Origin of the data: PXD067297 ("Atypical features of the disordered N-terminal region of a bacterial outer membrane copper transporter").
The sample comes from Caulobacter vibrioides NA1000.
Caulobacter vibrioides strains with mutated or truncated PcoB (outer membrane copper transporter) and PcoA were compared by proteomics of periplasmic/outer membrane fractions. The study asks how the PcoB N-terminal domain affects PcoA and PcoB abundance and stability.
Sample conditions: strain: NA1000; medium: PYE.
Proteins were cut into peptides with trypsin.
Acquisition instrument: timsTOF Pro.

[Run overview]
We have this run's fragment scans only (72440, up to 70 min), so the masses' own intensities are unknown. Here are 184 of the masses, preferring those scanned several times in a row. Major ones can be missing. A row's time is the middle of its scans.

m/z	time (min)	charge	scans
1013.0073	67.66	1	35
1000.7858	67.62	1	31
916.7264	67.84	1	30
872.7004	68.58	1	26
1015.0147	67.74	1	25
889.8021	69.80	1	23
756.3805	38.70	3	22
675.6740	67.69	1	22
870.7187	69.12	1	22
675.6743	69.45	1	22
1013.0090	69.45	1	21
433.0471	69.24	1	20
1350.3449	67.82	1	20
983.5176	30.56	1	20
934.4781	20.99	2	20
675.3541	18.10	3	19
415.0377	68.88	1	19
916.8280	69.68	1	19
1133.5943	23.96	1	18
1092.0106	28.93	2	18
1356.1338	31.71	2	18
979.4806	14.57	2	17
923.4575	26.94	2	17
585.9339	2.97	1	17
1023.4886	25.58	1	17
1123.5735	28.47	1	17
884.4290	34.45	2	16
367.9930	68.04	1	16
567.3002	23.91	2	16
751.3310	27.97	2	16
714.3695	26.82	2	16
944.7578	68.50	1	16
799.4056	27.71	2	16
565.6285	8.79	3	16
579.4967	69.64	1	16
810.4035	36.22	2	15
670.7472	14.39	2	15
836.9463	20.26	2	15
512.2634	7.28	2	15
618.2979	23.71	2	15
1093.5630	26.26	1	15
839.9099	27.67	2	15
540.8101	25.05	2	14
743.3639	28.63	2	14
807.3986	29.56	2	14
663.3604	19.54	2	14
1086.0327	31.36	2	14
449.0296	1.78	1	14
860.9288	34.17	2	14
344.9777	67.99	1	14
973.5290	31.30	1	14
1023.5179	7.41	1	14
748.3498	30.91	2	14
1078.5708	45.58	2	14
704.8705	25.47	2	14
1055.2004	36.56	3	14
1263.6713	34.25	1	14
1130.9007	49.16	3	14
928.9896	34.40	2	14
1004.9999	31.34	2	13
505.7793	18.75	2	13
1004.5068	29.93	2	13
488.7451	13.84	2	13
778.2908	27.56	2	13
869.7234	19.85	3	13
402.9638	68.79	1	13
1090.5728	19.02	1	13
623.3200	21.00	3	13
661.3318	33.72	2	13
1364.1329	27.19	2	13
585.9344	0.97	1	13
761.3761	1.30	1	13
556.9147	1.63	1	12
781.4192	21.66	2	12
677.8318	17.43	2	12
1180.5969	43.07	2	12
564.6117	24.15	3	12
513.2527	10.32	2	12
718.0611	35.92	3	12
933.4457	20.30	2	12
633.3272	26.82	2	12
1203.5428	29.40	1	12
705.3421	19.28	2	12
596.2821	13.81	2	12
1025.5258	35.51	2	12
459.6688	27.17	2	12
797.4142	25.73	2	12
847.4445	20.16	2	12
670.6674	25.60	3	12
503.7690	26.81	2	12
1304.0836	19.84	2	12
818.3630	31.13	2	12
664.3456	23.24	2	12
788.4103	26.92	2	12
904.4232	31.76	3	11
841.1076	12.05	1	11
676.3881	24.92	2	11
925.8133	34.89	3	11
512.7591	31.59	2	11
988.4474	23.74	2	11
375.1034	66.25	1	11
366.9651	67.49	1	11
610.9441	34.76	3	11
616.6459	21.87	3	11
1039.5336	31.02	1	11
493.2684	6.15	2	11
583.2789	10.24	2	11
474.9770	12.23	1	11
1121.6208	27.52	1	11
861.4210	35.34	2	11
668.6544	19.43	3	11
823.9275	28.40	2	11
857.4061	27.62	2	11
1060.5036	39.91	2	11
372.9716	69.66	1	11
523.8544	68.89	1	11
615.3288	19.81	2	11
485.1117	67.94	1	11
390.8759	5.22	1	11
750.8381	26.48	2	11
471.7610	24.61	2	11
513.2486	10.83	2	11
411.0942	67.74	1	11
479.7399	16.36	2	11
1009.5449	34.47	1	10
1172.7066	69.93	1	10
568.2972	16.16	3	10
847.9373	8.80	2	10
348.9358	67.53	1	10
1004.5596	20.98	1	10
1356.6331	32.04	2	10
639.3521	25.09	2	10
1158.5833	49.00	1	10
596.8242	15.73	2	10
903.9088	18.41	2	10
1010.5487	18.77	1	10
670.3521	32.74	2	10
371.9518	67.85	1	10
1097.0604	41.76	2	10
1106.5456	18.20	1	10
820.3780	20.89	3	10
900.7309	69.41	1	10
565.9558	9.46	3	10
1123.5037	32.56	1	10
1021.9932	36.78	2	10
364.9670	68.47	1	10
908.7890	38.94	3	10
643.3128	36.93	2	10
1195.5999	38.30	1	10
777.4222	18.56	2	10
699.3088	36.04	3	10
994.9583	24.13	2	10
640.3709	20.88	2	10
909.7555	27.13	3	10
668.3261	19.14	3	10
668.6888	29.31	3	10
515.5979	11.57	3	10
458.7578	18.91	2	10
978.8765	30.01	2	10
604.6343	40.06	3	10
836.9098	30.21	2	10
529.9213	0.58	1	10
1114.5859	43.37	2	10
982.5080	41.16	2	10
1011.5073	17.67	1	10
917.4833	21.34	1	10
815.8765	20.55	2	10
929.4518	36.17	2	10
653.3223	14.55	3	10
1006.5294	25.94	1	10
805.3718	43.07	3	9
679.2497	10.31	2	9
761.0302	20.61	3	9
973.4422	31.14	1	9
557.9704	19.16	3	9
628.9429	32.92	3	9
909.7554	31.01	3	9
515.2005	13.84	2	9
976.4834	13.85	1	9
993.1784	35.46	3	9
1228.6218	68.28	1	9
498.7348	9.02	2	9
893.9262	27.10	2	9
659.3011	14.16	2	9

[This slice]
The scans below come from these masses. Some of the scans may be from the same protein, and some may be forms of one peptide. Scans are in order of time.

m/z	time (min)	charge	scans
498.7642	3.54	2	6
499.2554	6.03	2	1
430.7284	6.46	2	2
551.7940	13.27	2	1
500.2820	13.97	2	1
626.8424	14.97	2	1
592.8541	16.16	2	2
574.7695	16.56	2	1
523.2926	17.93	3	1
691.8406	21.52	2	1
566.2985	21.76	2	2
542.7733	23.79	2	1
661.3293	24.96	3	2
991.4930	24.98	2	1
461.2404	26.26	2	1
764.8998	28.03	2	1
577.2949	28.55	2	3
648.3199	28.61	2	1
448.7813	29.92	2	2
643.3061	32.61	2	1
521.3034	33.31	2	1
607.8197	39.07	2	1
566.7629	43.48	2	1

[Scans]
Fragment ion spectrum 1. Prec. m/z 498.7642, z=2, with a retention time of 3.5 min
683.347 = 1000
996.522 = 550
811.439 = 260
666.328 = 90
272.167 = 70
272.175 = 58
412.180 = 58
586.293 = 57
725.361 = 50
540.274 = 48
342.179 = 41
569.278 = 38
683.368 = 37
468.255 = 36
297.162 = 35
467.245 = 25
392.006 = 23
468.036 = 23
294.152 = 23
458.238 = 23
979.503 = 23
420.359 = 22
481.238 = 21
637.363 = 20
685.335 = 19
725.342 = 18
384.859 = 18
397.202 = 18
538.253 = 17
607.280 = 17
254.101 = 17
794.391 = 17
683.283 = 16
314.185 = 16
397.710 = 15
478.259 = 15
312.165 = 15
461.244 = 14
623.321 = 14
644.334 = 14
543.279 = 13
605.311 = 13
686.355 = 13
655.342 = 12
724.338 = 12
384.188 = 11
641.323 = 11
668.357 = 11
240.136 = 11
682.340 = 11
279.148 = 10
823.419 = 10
Fragment assignments: 272.175: y2 +PR, 458.238: y4 +GE, 586.293: y5 +Q, 683.347: y6 +P, 342.179: y6++, 811.439: y7 +K, 314.185: b3 +GQK, 725.361: b7, 384.188: y3-NH3, 569.278: y5-NH3, 666.328: y6-NH3, 397.710: y7-NH3++, 461.244: y8-H2O++, 996.522: prec
Proposed peptide: GQKPQGEPR (almost certain)
From: DUF4136 domain-containing protein (CCNA_00124, A0A0H3C597)

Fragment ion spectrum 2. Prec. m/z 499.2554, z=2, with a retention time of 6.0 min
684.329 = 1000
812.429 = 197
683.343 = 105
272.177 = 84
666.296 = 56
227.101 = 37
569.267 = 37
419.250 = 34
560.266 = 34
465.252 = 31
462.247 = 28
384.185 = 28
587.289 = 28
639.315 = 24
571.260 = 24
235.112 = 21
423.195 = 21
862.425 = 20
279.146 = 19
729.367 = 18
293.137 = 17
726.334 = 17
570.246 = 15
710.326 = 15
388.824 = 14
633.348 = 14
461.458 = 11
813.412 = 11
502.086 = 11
Relative to scan 1, this peptide measures about 0.98 Da heavier. The peaks in common include that scan's y2. Moved by the same mass: that scan's b7 to 726.334, y5 to 587.289, y6 to 684.329, y7 to 812.429.
Fragment assignments: 272.177: y2 +PR, 587.289: y5 +Q(deam)GE, 684.329: y6 +P, 812.429: y7 +K, 726.334: b7, 384.185: y3-NH3, 569.267: y5-H2O, 570.246: y5-NH3, 227.101: int(PQ(deam))
Proposed peptide: GQKPQ(deam)GEPR (highly likely)
From: DUF4136 domain-containing protein (CCNA_00124, A0A0H3C597)

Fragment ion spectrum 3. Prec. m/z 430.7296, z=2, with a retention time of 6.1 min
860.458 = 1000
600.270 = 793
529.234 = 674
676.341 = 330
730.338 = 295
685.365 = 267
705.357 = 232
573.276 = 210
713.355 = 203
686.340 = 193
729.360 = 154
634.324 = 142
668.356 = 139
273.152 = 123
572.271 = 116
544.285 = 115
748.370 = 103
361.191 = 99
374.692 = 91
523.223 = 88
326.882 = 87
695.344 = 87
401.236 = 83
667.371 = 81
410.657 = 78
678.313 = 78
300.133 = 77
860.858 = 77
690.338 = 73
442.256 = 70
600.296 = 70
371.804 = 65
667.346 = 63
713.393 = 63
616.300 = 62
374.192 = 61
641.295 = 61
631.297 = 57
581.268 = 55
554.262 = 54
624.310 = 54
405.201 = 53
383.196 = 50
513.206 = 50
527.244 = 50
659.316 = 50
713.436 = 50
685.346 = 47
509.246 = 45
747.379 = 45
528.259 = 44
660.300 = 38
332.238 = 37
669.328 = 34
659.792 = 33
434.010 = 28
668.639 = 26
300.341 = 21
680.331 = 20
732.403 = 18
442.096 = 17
Fragment assignments: nothing assigned
Proposed peptide: no peptide assigned

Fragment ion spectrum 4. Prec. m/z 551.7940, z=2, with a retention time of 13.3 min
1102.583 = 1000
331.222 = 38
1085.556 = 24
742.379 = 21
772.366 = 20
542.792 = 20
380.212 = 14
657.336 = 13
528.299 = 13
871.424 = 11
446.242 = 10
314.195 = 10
Fragment assignments: 331.222: y2 +RR, 446.242: y3 +D, 380.212: y6++ +ALE, 528.299: b5, 657.336: b6 +E, 772.366: b7 +D, 314.195: y2-NH3, 742.379: y6-NH3, 871.424: y7-NH3, 542.792: prec-H2O++, 1102.583: prec
Proposed peptide: LTEALEDRR (highly likely)
From: ABC transporter permease protein (CCNA_02403, A0A0H3CC01)

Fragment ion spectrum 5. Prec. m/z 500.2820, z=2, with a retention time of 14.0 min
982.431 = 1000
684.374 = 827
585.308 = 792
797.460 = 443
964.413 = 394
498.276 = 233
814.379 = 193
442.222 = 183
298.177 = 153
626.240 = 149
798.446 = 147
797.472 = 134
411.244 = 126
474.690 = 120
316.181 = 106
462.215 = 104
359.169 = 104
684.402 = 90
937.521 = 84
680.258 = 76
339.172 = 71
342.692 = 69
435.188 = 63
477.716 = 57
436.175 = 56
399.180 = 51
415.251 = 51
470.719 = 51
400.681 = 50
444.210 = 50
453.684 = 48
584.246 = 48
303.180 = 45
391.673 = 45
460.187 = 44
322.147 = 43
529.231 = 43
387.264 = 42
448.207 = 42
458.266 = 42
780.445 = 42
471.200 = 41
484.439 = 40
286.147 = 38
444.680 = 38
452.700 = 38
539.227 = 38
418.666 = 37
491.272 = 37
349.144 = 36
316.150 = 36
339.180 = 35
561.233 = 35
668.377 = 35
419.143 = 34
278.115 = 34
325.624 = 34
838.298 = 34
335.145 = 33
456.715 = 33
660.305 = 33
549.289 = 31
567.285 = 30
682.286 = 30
Fragment assignments: 411.244: y3 +VHR, 498.276: y4 +S, 585.308: y5 +S, 684.374: y6 +V, 342.692: y6++, 797.460: y7 +L, 316.181: b3 +TTL, 415.251: b4 +V, 298.177: b3-H2O, 491.272: prec-H2O++
Proposed peptide: TTLVSSVHR (almost certain)
From: pyridoxal kinase (CCNA_00256, A0A0H3C5I0)

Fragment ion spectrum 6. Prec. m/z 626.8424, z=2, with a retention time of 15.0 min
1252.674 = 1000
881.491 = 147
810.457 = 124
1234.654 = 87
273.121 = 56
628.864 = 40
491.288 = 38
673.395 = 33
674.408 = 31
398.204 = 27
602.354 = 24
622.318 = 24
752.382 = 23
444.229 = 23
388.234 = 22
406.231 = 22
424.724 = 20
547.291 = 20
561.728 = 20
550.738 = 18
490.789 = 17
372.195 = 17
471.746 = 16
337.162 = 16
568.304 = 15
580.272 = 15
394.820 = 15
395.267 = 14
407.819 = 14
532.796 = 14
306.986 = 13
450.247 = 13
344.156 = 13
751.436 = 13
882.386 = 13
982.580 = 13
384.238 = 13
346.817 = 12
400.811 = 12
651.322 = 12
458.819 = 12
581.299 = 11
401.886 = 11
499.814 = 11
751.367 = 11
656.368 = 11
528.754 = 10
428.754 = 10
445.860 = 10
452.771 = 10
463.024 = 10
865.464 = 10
Fragment assignments: 388.234: y3 +NVR, 602.354: y5 +TL, 673.395: y6 +A, 810.457: y7 +H, 881.491: y8 +A, 490.789: y9++ +V, 273.121: b3 +SGQ, 372.195: b4 +V, 580.272: b6 +AH, 651.322: b7 +A, 752.382: b8 +T, 865.464: b9 +L, 656.368: y6-NH3, 424.724: b9-NH3++, 1252.674: prec
Proposed peptide: SGQVAHATLNVR (almost certain)
From: Periplasmic multidrug efflux lipoprotein (CCNA_03218, A0A0H3CCK1)

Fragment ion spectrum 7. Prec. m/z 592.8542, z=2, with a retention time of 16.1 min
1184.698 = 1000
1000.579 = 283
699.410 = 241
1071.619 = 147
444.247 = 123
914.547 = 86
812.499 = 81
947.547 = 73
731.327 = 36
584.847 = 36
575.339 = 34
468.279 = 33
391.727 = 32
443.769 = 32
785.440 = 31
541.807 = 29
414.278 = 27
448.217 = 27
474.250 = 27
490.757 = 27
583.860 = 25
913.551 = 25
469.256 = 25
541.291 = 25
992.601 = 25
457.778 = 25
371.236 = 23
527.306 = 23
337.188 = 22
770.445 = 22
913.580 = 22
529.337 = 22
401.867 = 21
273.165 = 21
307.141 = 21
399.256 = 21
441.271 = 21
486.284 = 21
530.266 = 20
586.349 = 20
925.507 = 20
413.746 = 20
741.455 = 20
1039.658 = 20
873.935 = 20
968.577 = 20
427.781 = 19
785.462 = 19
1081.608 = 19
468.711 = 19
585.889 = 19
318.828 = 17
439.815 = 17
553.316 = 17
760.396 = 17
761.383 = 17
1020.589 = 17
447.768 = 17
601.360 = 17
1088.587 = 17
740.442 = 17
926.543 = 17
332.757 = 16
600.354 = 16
Fragment assignments: 444.247: y4, 600.354: y5 +R, 699.410: y6 +V, 812.499: y7 +I, 913.551: y8 +T, 1000.579: y9 +S, 1071.619: y10 +A, 741.455: b7, 371.236: b7++, 527.306: y10-H2O++, 468.279: b5-H2O, 1020.589: b10-H2O, 1184.698: prec
Proposed peptide: LASTIVRPEAK (almost certain)
From: DUF4136 domain-containing protein (CCNA_00124, A0A0H3C597)

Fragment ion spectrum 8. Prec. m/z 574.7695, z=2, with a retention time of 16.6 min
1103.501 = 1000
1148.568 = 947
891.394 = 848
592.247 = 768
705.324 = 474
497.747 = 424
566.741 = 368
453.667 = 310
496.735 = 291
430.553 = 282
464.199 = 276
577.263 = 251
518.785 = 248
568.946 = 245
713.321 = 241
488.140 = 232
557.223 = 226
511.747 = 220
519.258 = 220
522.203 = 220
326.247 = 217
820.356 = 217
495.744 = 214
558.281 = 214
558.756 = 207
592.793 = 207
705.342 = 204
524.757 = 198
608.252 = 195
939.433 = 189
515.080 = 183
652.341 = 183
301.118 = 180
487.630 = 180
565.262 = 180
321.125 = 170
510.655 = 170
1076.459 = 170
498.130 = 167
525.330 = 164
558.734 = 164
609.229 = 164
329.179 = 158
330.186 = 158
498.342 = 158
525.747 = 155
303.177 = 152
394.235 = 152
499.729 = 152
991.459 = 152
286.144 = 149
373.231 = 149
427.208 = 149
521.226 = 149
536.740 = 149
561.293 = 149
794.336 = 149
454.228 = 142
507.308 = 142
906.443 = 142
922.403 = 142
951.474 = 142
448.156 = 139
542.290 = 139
Fragment assignments: 592.247: y4, 705.342: y5 +I, 820.356: y6 +D, 891.394: y7 +A, 329.179: b4
Proposed peptide: SAVADIQEC(cam)R (almost certain)
From: Glutamine synthetase (glnA3, A0A0H3CCN7)

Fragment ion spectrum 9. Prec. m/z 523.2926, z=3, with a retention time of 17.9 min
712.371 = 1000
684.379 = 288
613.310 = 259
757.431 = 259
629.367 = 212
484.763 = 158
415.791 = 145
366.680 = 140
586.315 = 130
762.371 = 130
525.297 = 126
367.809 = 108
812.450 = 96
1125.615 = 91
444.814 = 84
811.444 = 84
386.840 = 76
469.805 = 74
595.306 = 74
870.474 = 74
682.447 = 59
Fragment assignments: 629.367: y6, 757.431: y8 +GA, 613.310: b6, 712.371: b7 +V, 811.444: b8 +V, 595.306: b6-H2O, 684.379: a7
Proposed peptide: RAQAGEVVGAGQVVAR (highly likely)
From: Periplasmic multidrug efflux lipoprotein (CCNA_03218, A0A0H3CCK1)

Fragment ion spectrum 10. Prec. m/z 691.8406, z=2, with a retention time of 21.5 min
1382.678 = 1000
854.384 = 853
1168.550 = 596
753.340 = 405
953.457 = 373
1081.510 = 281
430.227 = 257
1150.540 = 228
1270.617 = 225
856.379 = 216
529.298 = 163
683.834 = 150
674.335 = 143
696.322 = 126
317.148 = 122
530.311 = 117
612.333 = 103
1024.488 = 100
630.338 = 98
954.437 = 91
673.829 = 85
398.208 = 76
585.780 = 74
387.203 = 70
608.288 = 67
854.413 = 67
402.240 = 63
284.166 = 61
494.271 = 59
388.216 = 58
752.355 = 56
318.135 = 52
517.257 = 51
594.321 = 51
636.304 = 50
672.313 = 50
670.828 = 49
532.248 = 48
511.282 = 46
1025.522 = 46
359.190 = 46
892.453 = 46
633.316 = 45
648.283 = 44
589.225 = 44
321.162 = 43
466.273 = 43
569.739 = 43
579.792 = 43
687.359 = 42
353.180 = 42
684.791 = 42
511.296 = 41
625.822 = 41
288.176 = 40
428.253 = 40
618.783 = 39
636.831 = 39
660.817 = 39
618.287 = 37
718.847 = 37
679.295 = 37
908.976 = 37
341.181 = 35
Fragment assignments: 696.322: y6, 753.340: y7 +G, 854.384: y8 +T, 953.457: y9 +V, 1024.488: y10 +A, 1081.510: y11 +G, 1168.550: y12 +S, 359.190: b4, 430.227: b5 +A, 529.298: b6 +V, 630.338: b7 +T, 687.359: b8 +G, 679.295: y6-NH3, 532.248: y11-H2O++, 1150.540: y12-H2O, 284.166: b3-H2O, 341.181: b4-H2O, 511.282: b6-H2O, 612.333: b7-H2O, 1382.678: prec
Proposed peptide: ITSGAVTGGFSEQ(deam)K (highly likely)
From: DUF4136 domain-containing protein (CCNA_00124, A0A0H3C597)

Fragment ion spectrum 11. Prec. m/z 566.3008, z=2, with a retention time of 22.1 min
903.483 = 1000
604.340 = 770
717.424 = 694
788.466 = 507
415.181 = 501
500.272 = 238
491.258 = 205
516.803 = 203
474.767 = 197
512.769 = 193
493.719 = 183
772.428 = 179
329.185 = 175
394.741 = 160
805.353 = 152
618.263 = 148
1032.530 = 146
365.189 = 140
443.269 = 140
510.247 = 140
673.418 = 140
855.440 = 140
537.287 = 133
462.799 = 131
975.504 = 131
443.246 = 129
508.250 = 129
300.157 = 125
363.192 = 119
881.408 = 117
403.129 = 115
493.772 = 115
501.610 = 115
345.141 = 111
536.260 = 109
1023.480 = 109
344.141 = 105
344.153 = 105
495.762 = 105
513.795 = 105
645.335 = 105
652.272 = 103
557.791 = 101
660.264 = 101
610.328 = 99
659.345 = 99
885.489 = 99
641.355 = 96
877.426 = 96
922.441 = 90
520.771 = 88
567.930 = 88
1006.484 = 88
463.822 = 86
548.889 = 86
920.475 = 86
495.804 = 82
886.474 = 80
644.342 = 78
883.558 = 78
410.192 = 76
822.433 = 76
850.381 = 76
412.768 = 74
Fragment assignments: 363.192: y3 +STR, 491.258: y4 +Q, 604.340: y5 +L, 717.424: y6 +I, 788.466: y7 +A, 394.741: y7++, 903.483: y8 +D, 1032.530: y9 +E, 344.141: b3 +VED, 415.181: b4 +A, 641.355: b6 +IL, 885.489: y8-H2O, 886.474: y8-NH3, 443.246: y8-H2O++, 508.250: y9-NH3++, 510.247: b5-H2O, 557.791: prec-NH3++, 300.157: int(DAI)
Proposed peptide: VEDAILQSTR (almost certain)
From: Phosphate transport system permease protein (pstC, A0A0H3C383)

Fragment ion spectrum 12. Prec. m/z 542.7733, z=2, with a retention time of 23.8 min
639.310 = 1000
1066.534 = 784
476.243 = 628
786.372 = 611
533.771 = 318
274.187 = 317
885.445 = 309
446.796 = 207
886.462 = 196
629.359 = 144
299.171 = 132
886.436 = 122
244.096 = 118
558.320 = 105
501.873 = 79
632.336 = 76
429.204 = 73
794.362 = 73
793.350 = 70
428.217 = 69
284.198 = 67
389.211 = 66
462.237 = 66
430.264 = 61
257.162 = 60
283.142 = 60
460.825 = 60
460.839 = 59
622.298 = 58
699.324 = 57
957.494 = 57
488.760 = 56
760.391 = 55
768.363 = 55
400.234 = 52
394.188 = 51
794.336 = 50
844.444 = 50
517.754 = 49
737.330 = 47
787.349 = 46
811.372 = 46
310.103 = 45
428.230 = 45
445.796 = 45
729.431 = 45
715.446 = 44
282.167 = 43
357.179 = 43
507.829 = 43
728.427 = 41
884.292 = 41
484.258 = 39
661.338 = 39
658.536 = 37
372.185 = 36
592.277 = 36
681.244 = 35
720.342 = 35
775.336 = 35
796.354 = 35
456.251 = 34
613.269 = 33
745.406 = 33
Fragment assignments: 274.187: y2 +VR, 389.211: y3 +D, 476.243: y4 +S, 639.310: y5 +Y, 786.372: y6 +F, 885.445: y7 +V, 299.171: b3 +QAV, 811.372: b7, 257.162: y2-NH3, 372.185: y3-NH3, 768.363: y6-H2O, 428.230: b4-H2O, 592.277: b5-NH3, 793.350: b7-H2O, 794.336: b7-NH3, 533.771: prec-H2O++
Proposed peptide: QAVFYSDVR (almost certain)
From: Phosphate transport system permease protein (pstC, A0A0H3C383)

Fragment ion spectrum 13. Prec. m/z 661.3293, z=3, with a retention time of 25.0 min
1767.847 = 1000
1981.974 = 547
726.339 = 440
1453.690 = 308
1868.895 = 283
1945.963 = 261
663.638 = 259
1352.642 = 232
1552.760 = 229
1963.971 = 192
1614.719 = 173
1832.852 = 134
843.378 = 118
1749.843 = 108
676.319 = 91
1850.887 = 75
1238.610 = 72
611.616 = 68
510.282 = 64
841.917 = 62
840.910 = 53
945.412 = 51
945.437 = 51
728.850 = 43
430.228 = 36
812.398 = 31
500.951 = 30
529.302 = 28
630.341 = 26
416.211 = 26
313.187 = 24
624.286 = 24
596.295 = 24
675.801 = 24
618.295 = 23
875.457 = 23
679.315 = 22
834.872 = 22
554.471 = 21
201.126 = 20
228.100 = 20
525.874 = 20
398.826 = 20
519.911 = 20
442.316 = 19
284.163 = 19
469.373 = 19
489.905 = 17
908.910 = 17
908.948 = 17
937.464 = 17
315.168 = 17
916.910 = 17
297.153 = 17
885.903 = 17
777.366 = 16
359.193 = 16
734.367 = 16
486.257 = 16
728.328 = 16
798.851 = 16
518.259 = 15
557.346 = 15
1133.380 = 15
Relative to scan 10, the neutral mass is about 599.30 Da heavier. Shared peaks include scan 10's b4, b5, b6 and b7. Shifted by that mass: scan 10's y7 to 1352.642 (y12 here), y8 to 1453.690 (y13 here), y9 to 1552.760 (y14 here), y12 to 1767.847 (y17 here).
Fragment assignments: 875.457: y7, 1238.610: y10 +FSE, 1352.642: y12 +GG, 1453.690: y13 +T, 1552.760: y14 +V, 812.398: y15++ +A, 840.910: y16++ +G, 1767.847: y17 +S, 1868.895: y18 +T, 359.193: b4, 430.228: b5 +A, 529.302: b6 +V, 630.341: b7 +T, 1749.843: y17-H2O, 1850.887: y18-H2O, 284.163: b3-H2O, 1981.974: prec, 315.168: int(SGAV)
Proposed peptide: ITSGAVTGGFSEQKLESDR (almost certain)
From: DUF4136 domain-containing protein (CCNA_00124, A0A0H3C597)

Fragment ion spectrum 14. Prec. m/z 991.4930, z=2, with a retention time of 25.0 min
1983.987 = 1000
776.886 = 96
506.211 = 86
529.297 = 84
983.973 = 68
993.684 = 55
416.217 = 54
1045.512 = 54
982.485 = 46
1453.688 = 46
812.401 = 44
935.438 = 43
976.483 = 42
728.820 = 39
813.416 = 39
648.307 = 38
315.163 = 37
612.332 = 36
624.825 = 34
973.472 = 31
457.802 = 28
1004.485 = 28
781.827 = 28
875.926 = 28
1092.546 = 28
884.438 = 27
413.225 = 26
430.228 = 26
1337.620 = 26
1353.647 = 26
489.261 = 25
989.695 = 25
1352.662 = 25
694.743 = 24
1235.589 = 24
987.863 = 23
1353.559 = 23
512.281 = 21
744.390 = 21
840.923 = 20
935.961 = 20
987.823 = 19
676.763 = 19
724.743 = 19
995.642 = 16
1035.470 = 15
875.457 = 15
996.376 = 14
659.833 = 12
The same neutral mass as scan 13, at another charge and at about the same time. The peaks in common include that scan's b5, b6, y7, y12, y13, y15++ and y16++.
Fragment assignments: 506.211: y4, 875.457: y7 +QKL, 1004.485: y8 +E, 648.307: y11++ +GFS, 1352.662: y12 +G, 1453.688: y13 +T, 776.886: y14++ +V, 812.401: y15++ +A, 840.923: y16++ +G, 884.438: y17++ +S, 430.228: b5, 529.297: b6 +V, 744.390: b9 +TGG, 1235.589: b13, 875.926: y17-NH3++, 612.332: b7-H2O, 982.485: prec-H2O++
Proposed peptide: ITSGAVTGGFSEQKLESDR (almost certain)
From: DUF4136 domain-containing protein (CCNA_00124, A0A0H3C597)

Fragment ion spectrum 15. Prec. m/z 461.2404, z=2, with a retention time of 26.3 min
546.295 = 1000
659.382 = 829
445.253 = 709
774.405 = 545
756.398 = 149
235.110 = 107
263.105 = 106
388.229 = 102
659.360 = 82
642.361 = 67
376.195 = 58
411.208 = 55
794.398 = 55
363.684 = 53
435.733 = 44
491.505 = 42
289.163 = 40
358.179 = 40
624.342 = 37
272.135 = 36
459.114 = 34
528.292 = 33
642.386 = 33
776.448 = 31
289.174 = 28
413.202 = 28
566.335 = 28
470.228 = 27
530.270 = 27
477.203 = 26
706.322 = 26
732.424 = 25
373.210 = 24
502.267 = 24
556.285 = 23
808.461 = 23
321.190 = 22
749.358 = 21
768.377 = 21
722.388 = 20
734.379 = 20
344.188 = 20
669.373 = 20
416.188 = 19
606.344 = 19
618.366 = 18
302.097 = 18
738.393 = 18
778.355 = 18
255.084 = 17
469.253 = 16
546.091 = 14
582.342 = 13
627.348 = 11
Fragment assignments: 289.163: y2 +NR, 388.229: y3 +V, 445.253: y4 +G, 546.295: y5 +T, 659.382: y6 +L, 774.405: y7 +D, 263.105: b2 +FD, 272.135: y2-NH3, 528.292: y5-H2O, 642.361: y6-NH3, 321.190: y6-H2O++, 756.398: y7-H2O, 358.179: b3-H2O, 235.110: a2
Proposed peptide: FDLTGVNR (almost certain)
From: ABC transporter permease protein (CCNA_02403, A0A0H3CC01)

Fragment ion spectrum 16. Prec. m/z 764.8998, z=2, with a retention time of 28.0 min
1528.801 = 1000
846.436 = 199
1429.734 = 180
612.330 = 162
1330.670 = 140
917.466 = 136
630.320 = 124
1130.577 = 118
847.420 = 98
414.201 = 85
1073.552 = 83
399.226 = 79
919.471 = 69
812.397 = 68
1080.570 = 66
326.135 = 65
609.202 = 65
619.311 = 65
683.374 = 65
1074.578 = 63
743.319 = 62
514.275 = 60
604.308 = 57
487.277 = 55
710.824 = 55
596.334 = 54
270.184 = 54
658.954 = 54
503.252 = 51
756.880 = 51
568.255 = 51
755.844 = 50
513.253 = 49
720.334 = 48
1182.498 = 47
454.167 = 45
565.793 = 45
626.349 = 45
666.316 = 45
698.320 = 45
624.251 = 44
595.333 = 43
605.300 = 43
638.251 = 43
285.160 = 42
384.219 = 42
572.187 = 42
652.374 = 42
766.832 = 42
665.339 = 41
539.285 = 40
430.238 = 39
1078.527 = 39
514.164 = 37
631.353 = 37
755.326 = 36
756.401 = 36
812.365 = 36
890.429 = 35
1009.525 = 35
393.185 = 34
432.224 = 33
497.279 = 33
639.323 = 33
Fragment assignments: 432.224: y4, 503.252: y5 +A, 604.308: y6 +T, 846.436: y8 +EL, 917.466: y9 +A, 1073.552: y11 +GV, 1130.577: y12 +G, 565.793: y12++, 630.320: y13++ +E, 1330.670: y14 +A, 1429.734: y15 +V, 270.184: b3 +VVA, 399.226: b4 +E, 612.330: b7 +GGV, 683.374: b8 +A, 756.401: prec-NH3++, 1528.801: prec
Proposed peptide: VVAEGGVAELTAGEAR (almost certain)
From: ABC-type multidrug transport system, ATPase component (CCNA_01335, A0A0H3C936)

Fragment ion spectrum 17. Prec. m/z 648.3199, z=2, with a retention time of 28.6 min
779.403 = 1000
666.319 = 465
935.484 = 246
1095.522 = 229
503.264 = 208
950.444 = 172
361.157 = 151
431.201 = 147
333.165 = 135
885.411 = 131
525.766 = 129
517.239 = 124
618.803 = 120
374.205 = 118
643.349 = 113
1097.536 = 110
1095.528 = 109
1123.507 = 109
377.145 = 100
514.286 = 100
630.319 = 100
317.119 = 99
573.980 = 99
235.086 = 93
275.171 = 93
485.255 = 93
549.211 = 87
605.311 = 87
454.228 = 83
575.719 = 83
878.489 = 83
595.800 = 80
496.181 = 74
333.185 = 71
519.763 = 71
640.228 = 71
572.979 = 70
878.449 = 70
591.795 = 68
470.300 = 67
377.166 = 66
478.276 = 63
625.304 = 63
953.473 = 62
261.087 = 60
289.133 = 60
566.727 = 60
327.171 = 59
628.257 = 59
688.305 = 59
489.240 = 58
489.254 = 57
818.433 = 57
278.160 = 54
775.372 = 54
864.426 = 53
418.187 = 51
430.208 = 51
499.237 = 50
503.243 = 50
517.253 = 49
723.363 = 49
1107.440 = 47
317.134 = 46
Fragment assignments: 503.264: y5, 666.319: y6 +Y, 779.403: y7 +I, 878.489: y8 +V, 935.484: y9 +G, 1095.528: y10 +C(cam), 361.157: b3 +SIC(cam), 517.239: b5 +GV, 630.319: b6 +I, 485.255: y5-H2O, 595.800: y11-H2O++, 499.237: b5-H2O, 775.372: b7-H2O, 333.165: a3, 430.208: int(IC(cam)GV)
Proposed peptide: SIC(cam)GVIYEGAAR (almost certain)
From: Cell wall hydrolase family protein (CCNA_02965, A0A0H3CB37)

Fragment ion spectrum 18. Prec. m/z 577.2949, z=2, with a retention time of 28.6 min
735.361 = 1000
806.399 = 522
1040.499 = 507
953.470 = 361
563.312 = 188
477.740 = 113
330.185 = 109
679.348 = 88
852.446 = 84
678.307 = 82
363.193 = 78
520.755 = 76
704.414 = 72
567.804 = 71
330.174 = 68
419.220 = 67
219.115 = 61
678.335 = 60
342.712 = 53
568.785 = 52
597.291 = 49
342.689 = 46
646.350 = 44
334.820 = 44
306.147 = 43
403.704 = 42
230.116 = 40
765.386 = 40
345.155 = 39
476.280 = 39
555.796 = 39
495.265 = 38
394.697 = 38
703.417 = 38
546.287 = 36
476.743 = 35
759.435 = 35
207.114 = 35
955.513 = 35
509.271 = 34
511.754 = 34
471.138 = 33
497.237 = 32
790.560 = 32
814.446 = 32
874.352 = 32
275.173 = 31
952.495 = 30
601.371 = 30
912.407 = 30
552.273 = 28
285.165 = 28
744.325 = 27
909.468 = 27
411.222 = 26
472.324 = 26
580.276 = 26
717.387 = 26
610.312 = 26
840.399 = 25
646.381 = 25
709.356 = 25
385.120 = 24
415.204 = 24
Fragment assignments: 363.193: y3 +TSR, 476.280: y4 +L, 563.312: y5 +S, 678.335: y6 +N(deam), 735.361: y7 +G, 806.399: y8 +A, 403.704: y8++, 953.470: y9 +F, 1040.499: y10 +S, 520.755: y10++, 678.307: b7, 546.287: y5-NH3, 394.697: y8-H2O++, 511.754: y10-H2O++, 330.185: b3-H2O, 568.785: prec-NH3++
Proposed peptide: ISFAGN(deam)SLTSR (almost certain)
From: DUF4136 domain-containing protein (CCNA_00124, A0A0H3C597)

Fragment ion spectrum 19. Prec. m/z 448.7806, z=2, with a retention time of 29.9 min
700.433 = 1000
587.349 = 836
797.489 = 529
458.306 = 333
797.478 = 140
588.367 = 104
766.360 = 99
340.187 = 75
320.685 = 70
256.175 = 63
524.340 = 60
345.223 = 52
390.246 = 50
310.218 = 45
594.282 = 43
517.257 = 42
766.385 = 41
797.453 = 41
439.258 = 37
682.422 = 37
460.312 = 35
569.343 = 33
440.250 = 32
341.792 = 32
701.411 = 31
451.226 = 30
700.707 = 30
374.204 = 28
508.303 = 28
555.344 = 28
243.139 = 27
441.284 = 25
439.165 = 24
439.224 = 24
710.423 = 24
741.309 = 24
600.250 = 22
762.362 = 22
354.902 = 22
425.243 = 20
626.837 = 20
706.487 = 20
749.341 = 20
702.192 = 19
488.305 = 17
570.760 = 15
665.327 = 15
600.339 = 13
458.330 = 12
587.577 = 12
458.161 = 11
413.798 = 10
Fragment assignments: 345.223: y3 +AVR, 458.306: y4 +I, 587.349: y5 +E, 700.433: y6 +I, 797.489: y7 +P, 310.218: b3 +VPI, 439.258: b4 +E, 256.175: y2-H2O, 441.284: y4-NH3, 569.343: y5-H2O, 682.422: y6-H2O, 390.246: y7-H2O++, 340.187: int(PIE)
Proposed peptide: VPIEIAVR (almost certain)
From: Iron-sulfur cluster carrier protein (CCNA_02180, A0A0H3CBE0)

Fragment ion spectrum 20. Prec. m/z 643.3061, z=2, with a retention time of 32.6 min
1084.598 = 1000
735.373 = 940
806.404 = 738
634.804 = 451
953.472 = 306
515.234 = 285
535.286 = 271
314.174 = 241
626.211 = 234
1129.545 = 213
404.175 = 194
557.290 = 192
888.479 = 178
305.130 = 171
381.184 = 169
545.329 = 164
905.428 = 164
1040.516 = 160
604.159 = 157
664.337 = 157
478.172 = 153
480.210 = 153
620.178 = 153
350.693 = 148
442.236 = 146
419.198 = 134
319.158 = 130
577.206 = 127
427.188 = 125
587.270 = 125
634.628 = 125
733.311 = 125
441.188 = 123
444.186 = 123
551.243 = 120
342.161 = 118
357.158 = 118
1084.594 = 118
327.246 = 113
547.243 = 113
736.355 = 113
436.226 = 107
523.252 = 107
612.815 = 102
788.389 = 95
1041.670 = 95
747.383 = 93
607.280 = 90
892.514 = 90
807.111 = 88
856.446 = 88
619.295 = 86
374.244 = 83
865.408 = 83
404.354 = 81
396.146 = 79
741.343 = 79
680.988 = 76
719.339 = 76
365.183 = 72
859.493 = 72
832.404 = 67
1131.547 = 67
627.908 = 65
Fragment assignments: 365.183: y3 +SMK, 535.286: y5 +IG, 664.337: y6 +E, 735.373: y7 +A, 806.404: y8 +A, 953.472: y9 +F, 1040.516: y10 +S, 480.210: b5, 551.243: b6 +A, 788.389: y8-H2O, 733.311: b8-H2O, 523.252: a6, 634.804: prec-NH3++
Proposed peptide: SASSFAAEIGSMK (almost certain)
From: ABC transporter permease protein (CCNA_02403, A0A0H3CC01)

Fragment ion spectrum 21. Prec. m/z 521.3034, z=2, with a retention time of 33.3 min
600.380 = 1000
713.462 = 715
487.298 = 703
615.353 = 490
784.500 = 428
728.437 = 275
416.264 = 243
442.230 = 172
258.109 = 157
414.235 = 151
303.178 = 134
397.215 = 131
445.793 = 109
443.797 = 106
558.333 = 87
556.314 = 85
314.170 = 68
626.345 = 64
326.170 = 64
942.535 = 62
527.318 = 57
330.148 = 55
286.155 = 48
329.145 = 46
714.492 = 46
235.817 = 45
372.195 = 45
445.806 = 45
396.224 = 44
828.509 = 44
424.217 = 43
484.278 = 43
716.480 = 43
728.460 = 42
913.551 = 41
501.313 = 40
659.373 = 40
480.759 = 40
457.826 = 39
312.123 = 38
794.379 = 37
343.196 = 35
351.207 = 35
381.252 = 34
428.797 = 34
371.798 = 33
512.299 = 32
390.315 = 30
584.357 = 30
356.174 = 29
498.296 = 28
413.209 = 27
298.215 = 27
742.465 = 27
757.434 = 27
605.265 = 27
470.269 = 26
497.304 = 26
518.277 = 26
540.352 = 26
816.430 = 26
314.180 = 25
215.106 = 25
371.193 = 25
Fragment assignments: 303.178: y3 +GAR, 416.264: y4 +L, 487.298: y5 +A, 600.380: y6 +L, 713.462: y7 +L, 784.500: y8 +A, 913.551: y9 +E, 258.109: b3 +AGE, 329.145: b4 +A, 442.230: b5 +L, 626.345: b7 +LA, 286.155: y3-NH3, 470.269: y5-NH3, 424.217: b5-H2O, 414.235: a5, 512.299: prec-H2O++, 314.170: int(EAL), 371.193: int(GEAL)
Proposed peptide: AGEALLALGAR (almost certain)
From: hydroxymethylpyrimidine kinase (CCNA_03331, A0A0H3CC24)

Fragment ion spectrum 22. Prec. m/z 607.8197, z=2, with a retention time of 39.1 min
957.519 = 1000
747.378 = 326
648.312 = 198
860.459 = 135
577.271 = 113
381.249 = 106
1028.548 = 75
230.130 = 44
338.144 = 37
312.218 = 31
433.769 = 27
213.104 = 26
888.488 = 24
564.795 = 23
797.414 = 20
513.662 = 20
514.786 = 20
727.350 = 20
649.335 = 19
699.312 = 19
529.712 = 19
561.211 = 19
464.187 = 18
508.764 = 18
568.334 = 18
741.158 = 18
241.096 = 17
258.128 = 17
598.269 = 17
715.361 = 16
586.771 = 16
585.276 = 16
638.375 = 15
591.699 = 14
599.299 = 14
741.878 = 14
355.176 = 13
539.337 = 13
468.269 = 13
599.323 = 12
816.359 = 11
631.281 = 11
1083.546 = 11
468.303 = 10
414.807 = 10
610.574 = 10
Fragment assignments: 464.187: y3 +C(cam)ER, 577.271: y4 +L, 648.312: y5 +A, 747.378: y6 +V, 860.459: y7 +I, 957.519: y8 +P, 1028.548: y9 +A, 514.786: y9++, 258.128: b2 +WA, 355.176: b3 +P, 468.269: b4 +I, 638.375: b6 +VA, 631.281: y5-NH3, 230.130: a2, 599.299: prec-NH3++, 381.249: int(APIV)
Proposed peptide: WAPIVALC(cam)ER (almost certain)
From: ABC transporter permease protein (CCNA_02403, A0A0H3CC01)

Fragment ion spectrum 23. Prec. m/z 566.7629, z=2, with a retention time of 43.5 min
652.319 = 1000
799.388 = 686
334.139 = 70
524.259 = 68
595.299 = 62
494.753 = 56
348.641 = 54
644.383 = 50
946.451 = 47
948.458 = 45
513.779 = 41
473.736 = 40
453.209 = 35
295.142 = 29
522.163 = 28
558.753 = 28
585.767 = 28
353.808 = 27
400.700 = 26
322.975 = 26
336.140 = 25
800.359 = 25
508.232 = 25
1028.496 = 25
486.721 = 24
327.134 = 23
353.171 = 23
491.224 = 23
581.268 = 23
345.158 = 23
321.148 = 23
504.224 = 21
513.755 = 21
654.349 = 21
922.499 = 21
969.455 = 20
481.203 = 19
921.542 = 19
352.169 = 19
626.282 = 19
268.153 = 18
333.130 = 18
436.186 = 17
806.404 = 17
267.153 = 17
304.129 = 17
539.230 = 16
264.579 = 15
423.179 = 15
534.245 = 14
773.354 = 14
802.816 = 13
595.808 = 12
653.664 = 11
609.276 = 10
Fragment assignments: 652.319: y5, 806.404: y7 +GP, 969.455: y8 +Y, 327.134: b2 +YY, 481.203: b4 +GP, 534.245: b5-H2O, 453.209: a4
Proposed peptide: YYGPAYGWR (more likely than not)
From: DUF4136 domain-containing protein (CCNA_00124, A0A0H3C597), if the peptide is right

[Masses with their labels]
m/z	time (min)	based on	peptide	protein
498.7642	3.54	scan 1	GQKPQGEPR	DUF4136 domain-containing protein (A0A0H3C597)
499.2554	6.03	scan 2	GQKPQ(deam)GEPR	DUF4136 domain-containing protein (A0A0H3C597)
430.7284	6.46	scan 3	unknown	-
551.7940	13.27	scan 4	LTEALEDRR	ABC transporter permease protein (A0A0H3CC01)
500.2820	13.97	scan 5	TTLVSSVHR	pyridoxal kinase (A0A0H3C5I0)
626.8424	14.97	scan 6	SGQVAHATLNVR	Periplasmic multidrug efflux lipoprotein (A0A0H3CCK1)
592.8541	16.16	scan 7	LASTIVRPEAK	DUF4136 domain-containing protein (A0A0H3C597)
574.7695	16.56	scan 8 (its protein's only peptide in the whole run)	SAVADIQEC(cam)R	glnA3 (rests on one peptide)
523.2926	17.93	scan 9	RAQAGEVVGAGQVVAR	Periplasmic multidrug efflux lipoprotein (A0A0H3CCK1)
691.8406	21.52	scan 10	ITSGAVTGGFSEQ(deam)K	DUF4136 domain-containing protein (A0A0H3C597)
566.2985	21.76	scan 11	VEDAILQSTR	pstC
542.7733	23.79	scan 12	QAVFYSDVR	pstC
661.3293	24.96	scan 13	ITSGAVTGGFSEQKLESDR	DUF4136 domain-containing protein (A0A0H3C597)
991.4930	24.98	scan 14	ITSGAVTGGFSEQKLESDR	DUF4136 domain-containing protein (A0A0H3C597)
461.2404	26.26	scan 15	FDLTGVNR	ABC transporter permease protein (A0A0H3CC01)
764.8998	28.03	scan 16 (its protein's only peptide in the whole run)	VVAEGGVAELTAGEAR	ABC-type multidrug transport system, ATPase component (A0A0H3C936) (rests on one peptide)
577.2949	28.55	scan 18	ISFAGN(deam)SLTSR	DUF4136 domain-containing protein (A0A0H3C597)
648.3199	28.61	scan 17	SIC(cam)GVIYEGAAR	Cell wall hydrolase family protein (A0A0H3CB37)
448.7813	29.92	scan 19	VPIEIAVR	Iron-sulfur cluster carrier protein (A0A0H3CBE0)
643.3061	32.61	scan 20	SASSFAAEIGSMK	ABC transporter permease protein (A0A0H3CC01)
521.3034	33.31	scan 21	AGEALLALGAR	hydroxymethylpyrimidine kinase (A0A0H3CC24)
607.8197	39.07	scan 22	WAPIVALC(cam)ER	ABC transporter permease protein (A0A0H3CC01)
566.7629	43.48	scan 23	YYGPAYGWR (uncertain)	DUF4136 domain-containing protein (A0A0H3C597), if the peptide is right

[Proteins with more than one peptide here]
- Scans 1, 2, 7, 10, 13, 14 and 18: 5 peptides of DUF4136 domain-containing protein (CCNA_00124, A0A0H3C597). These scans cover residues 31-49, 52-62, 166-174 and 185-195 of its 195 residues. Scan 23 may belong here too.
- Scans 4, 15, 20 and 22: 4 peptides of ABC transporter permease protein (CCNA_02403, A0A0H3CC01). These scans cover residues 36-44, 48-55, 151-160 and 222-234 of its 371 residues.
- Scans 6 and 9: 2 peptides of Periplasmic multidrug efflux lipoprotein (CCNA_03218, A0A0H3CCK1). These scans cover residues 174-189 and 262-273 of its 358 residues.
- Scans 11 and 12: 2 peptides of Phosphate transport system permease protein (pstC, A0A0H3C383). These scans cover residues 69-78 and 90-98 of its 477 residues.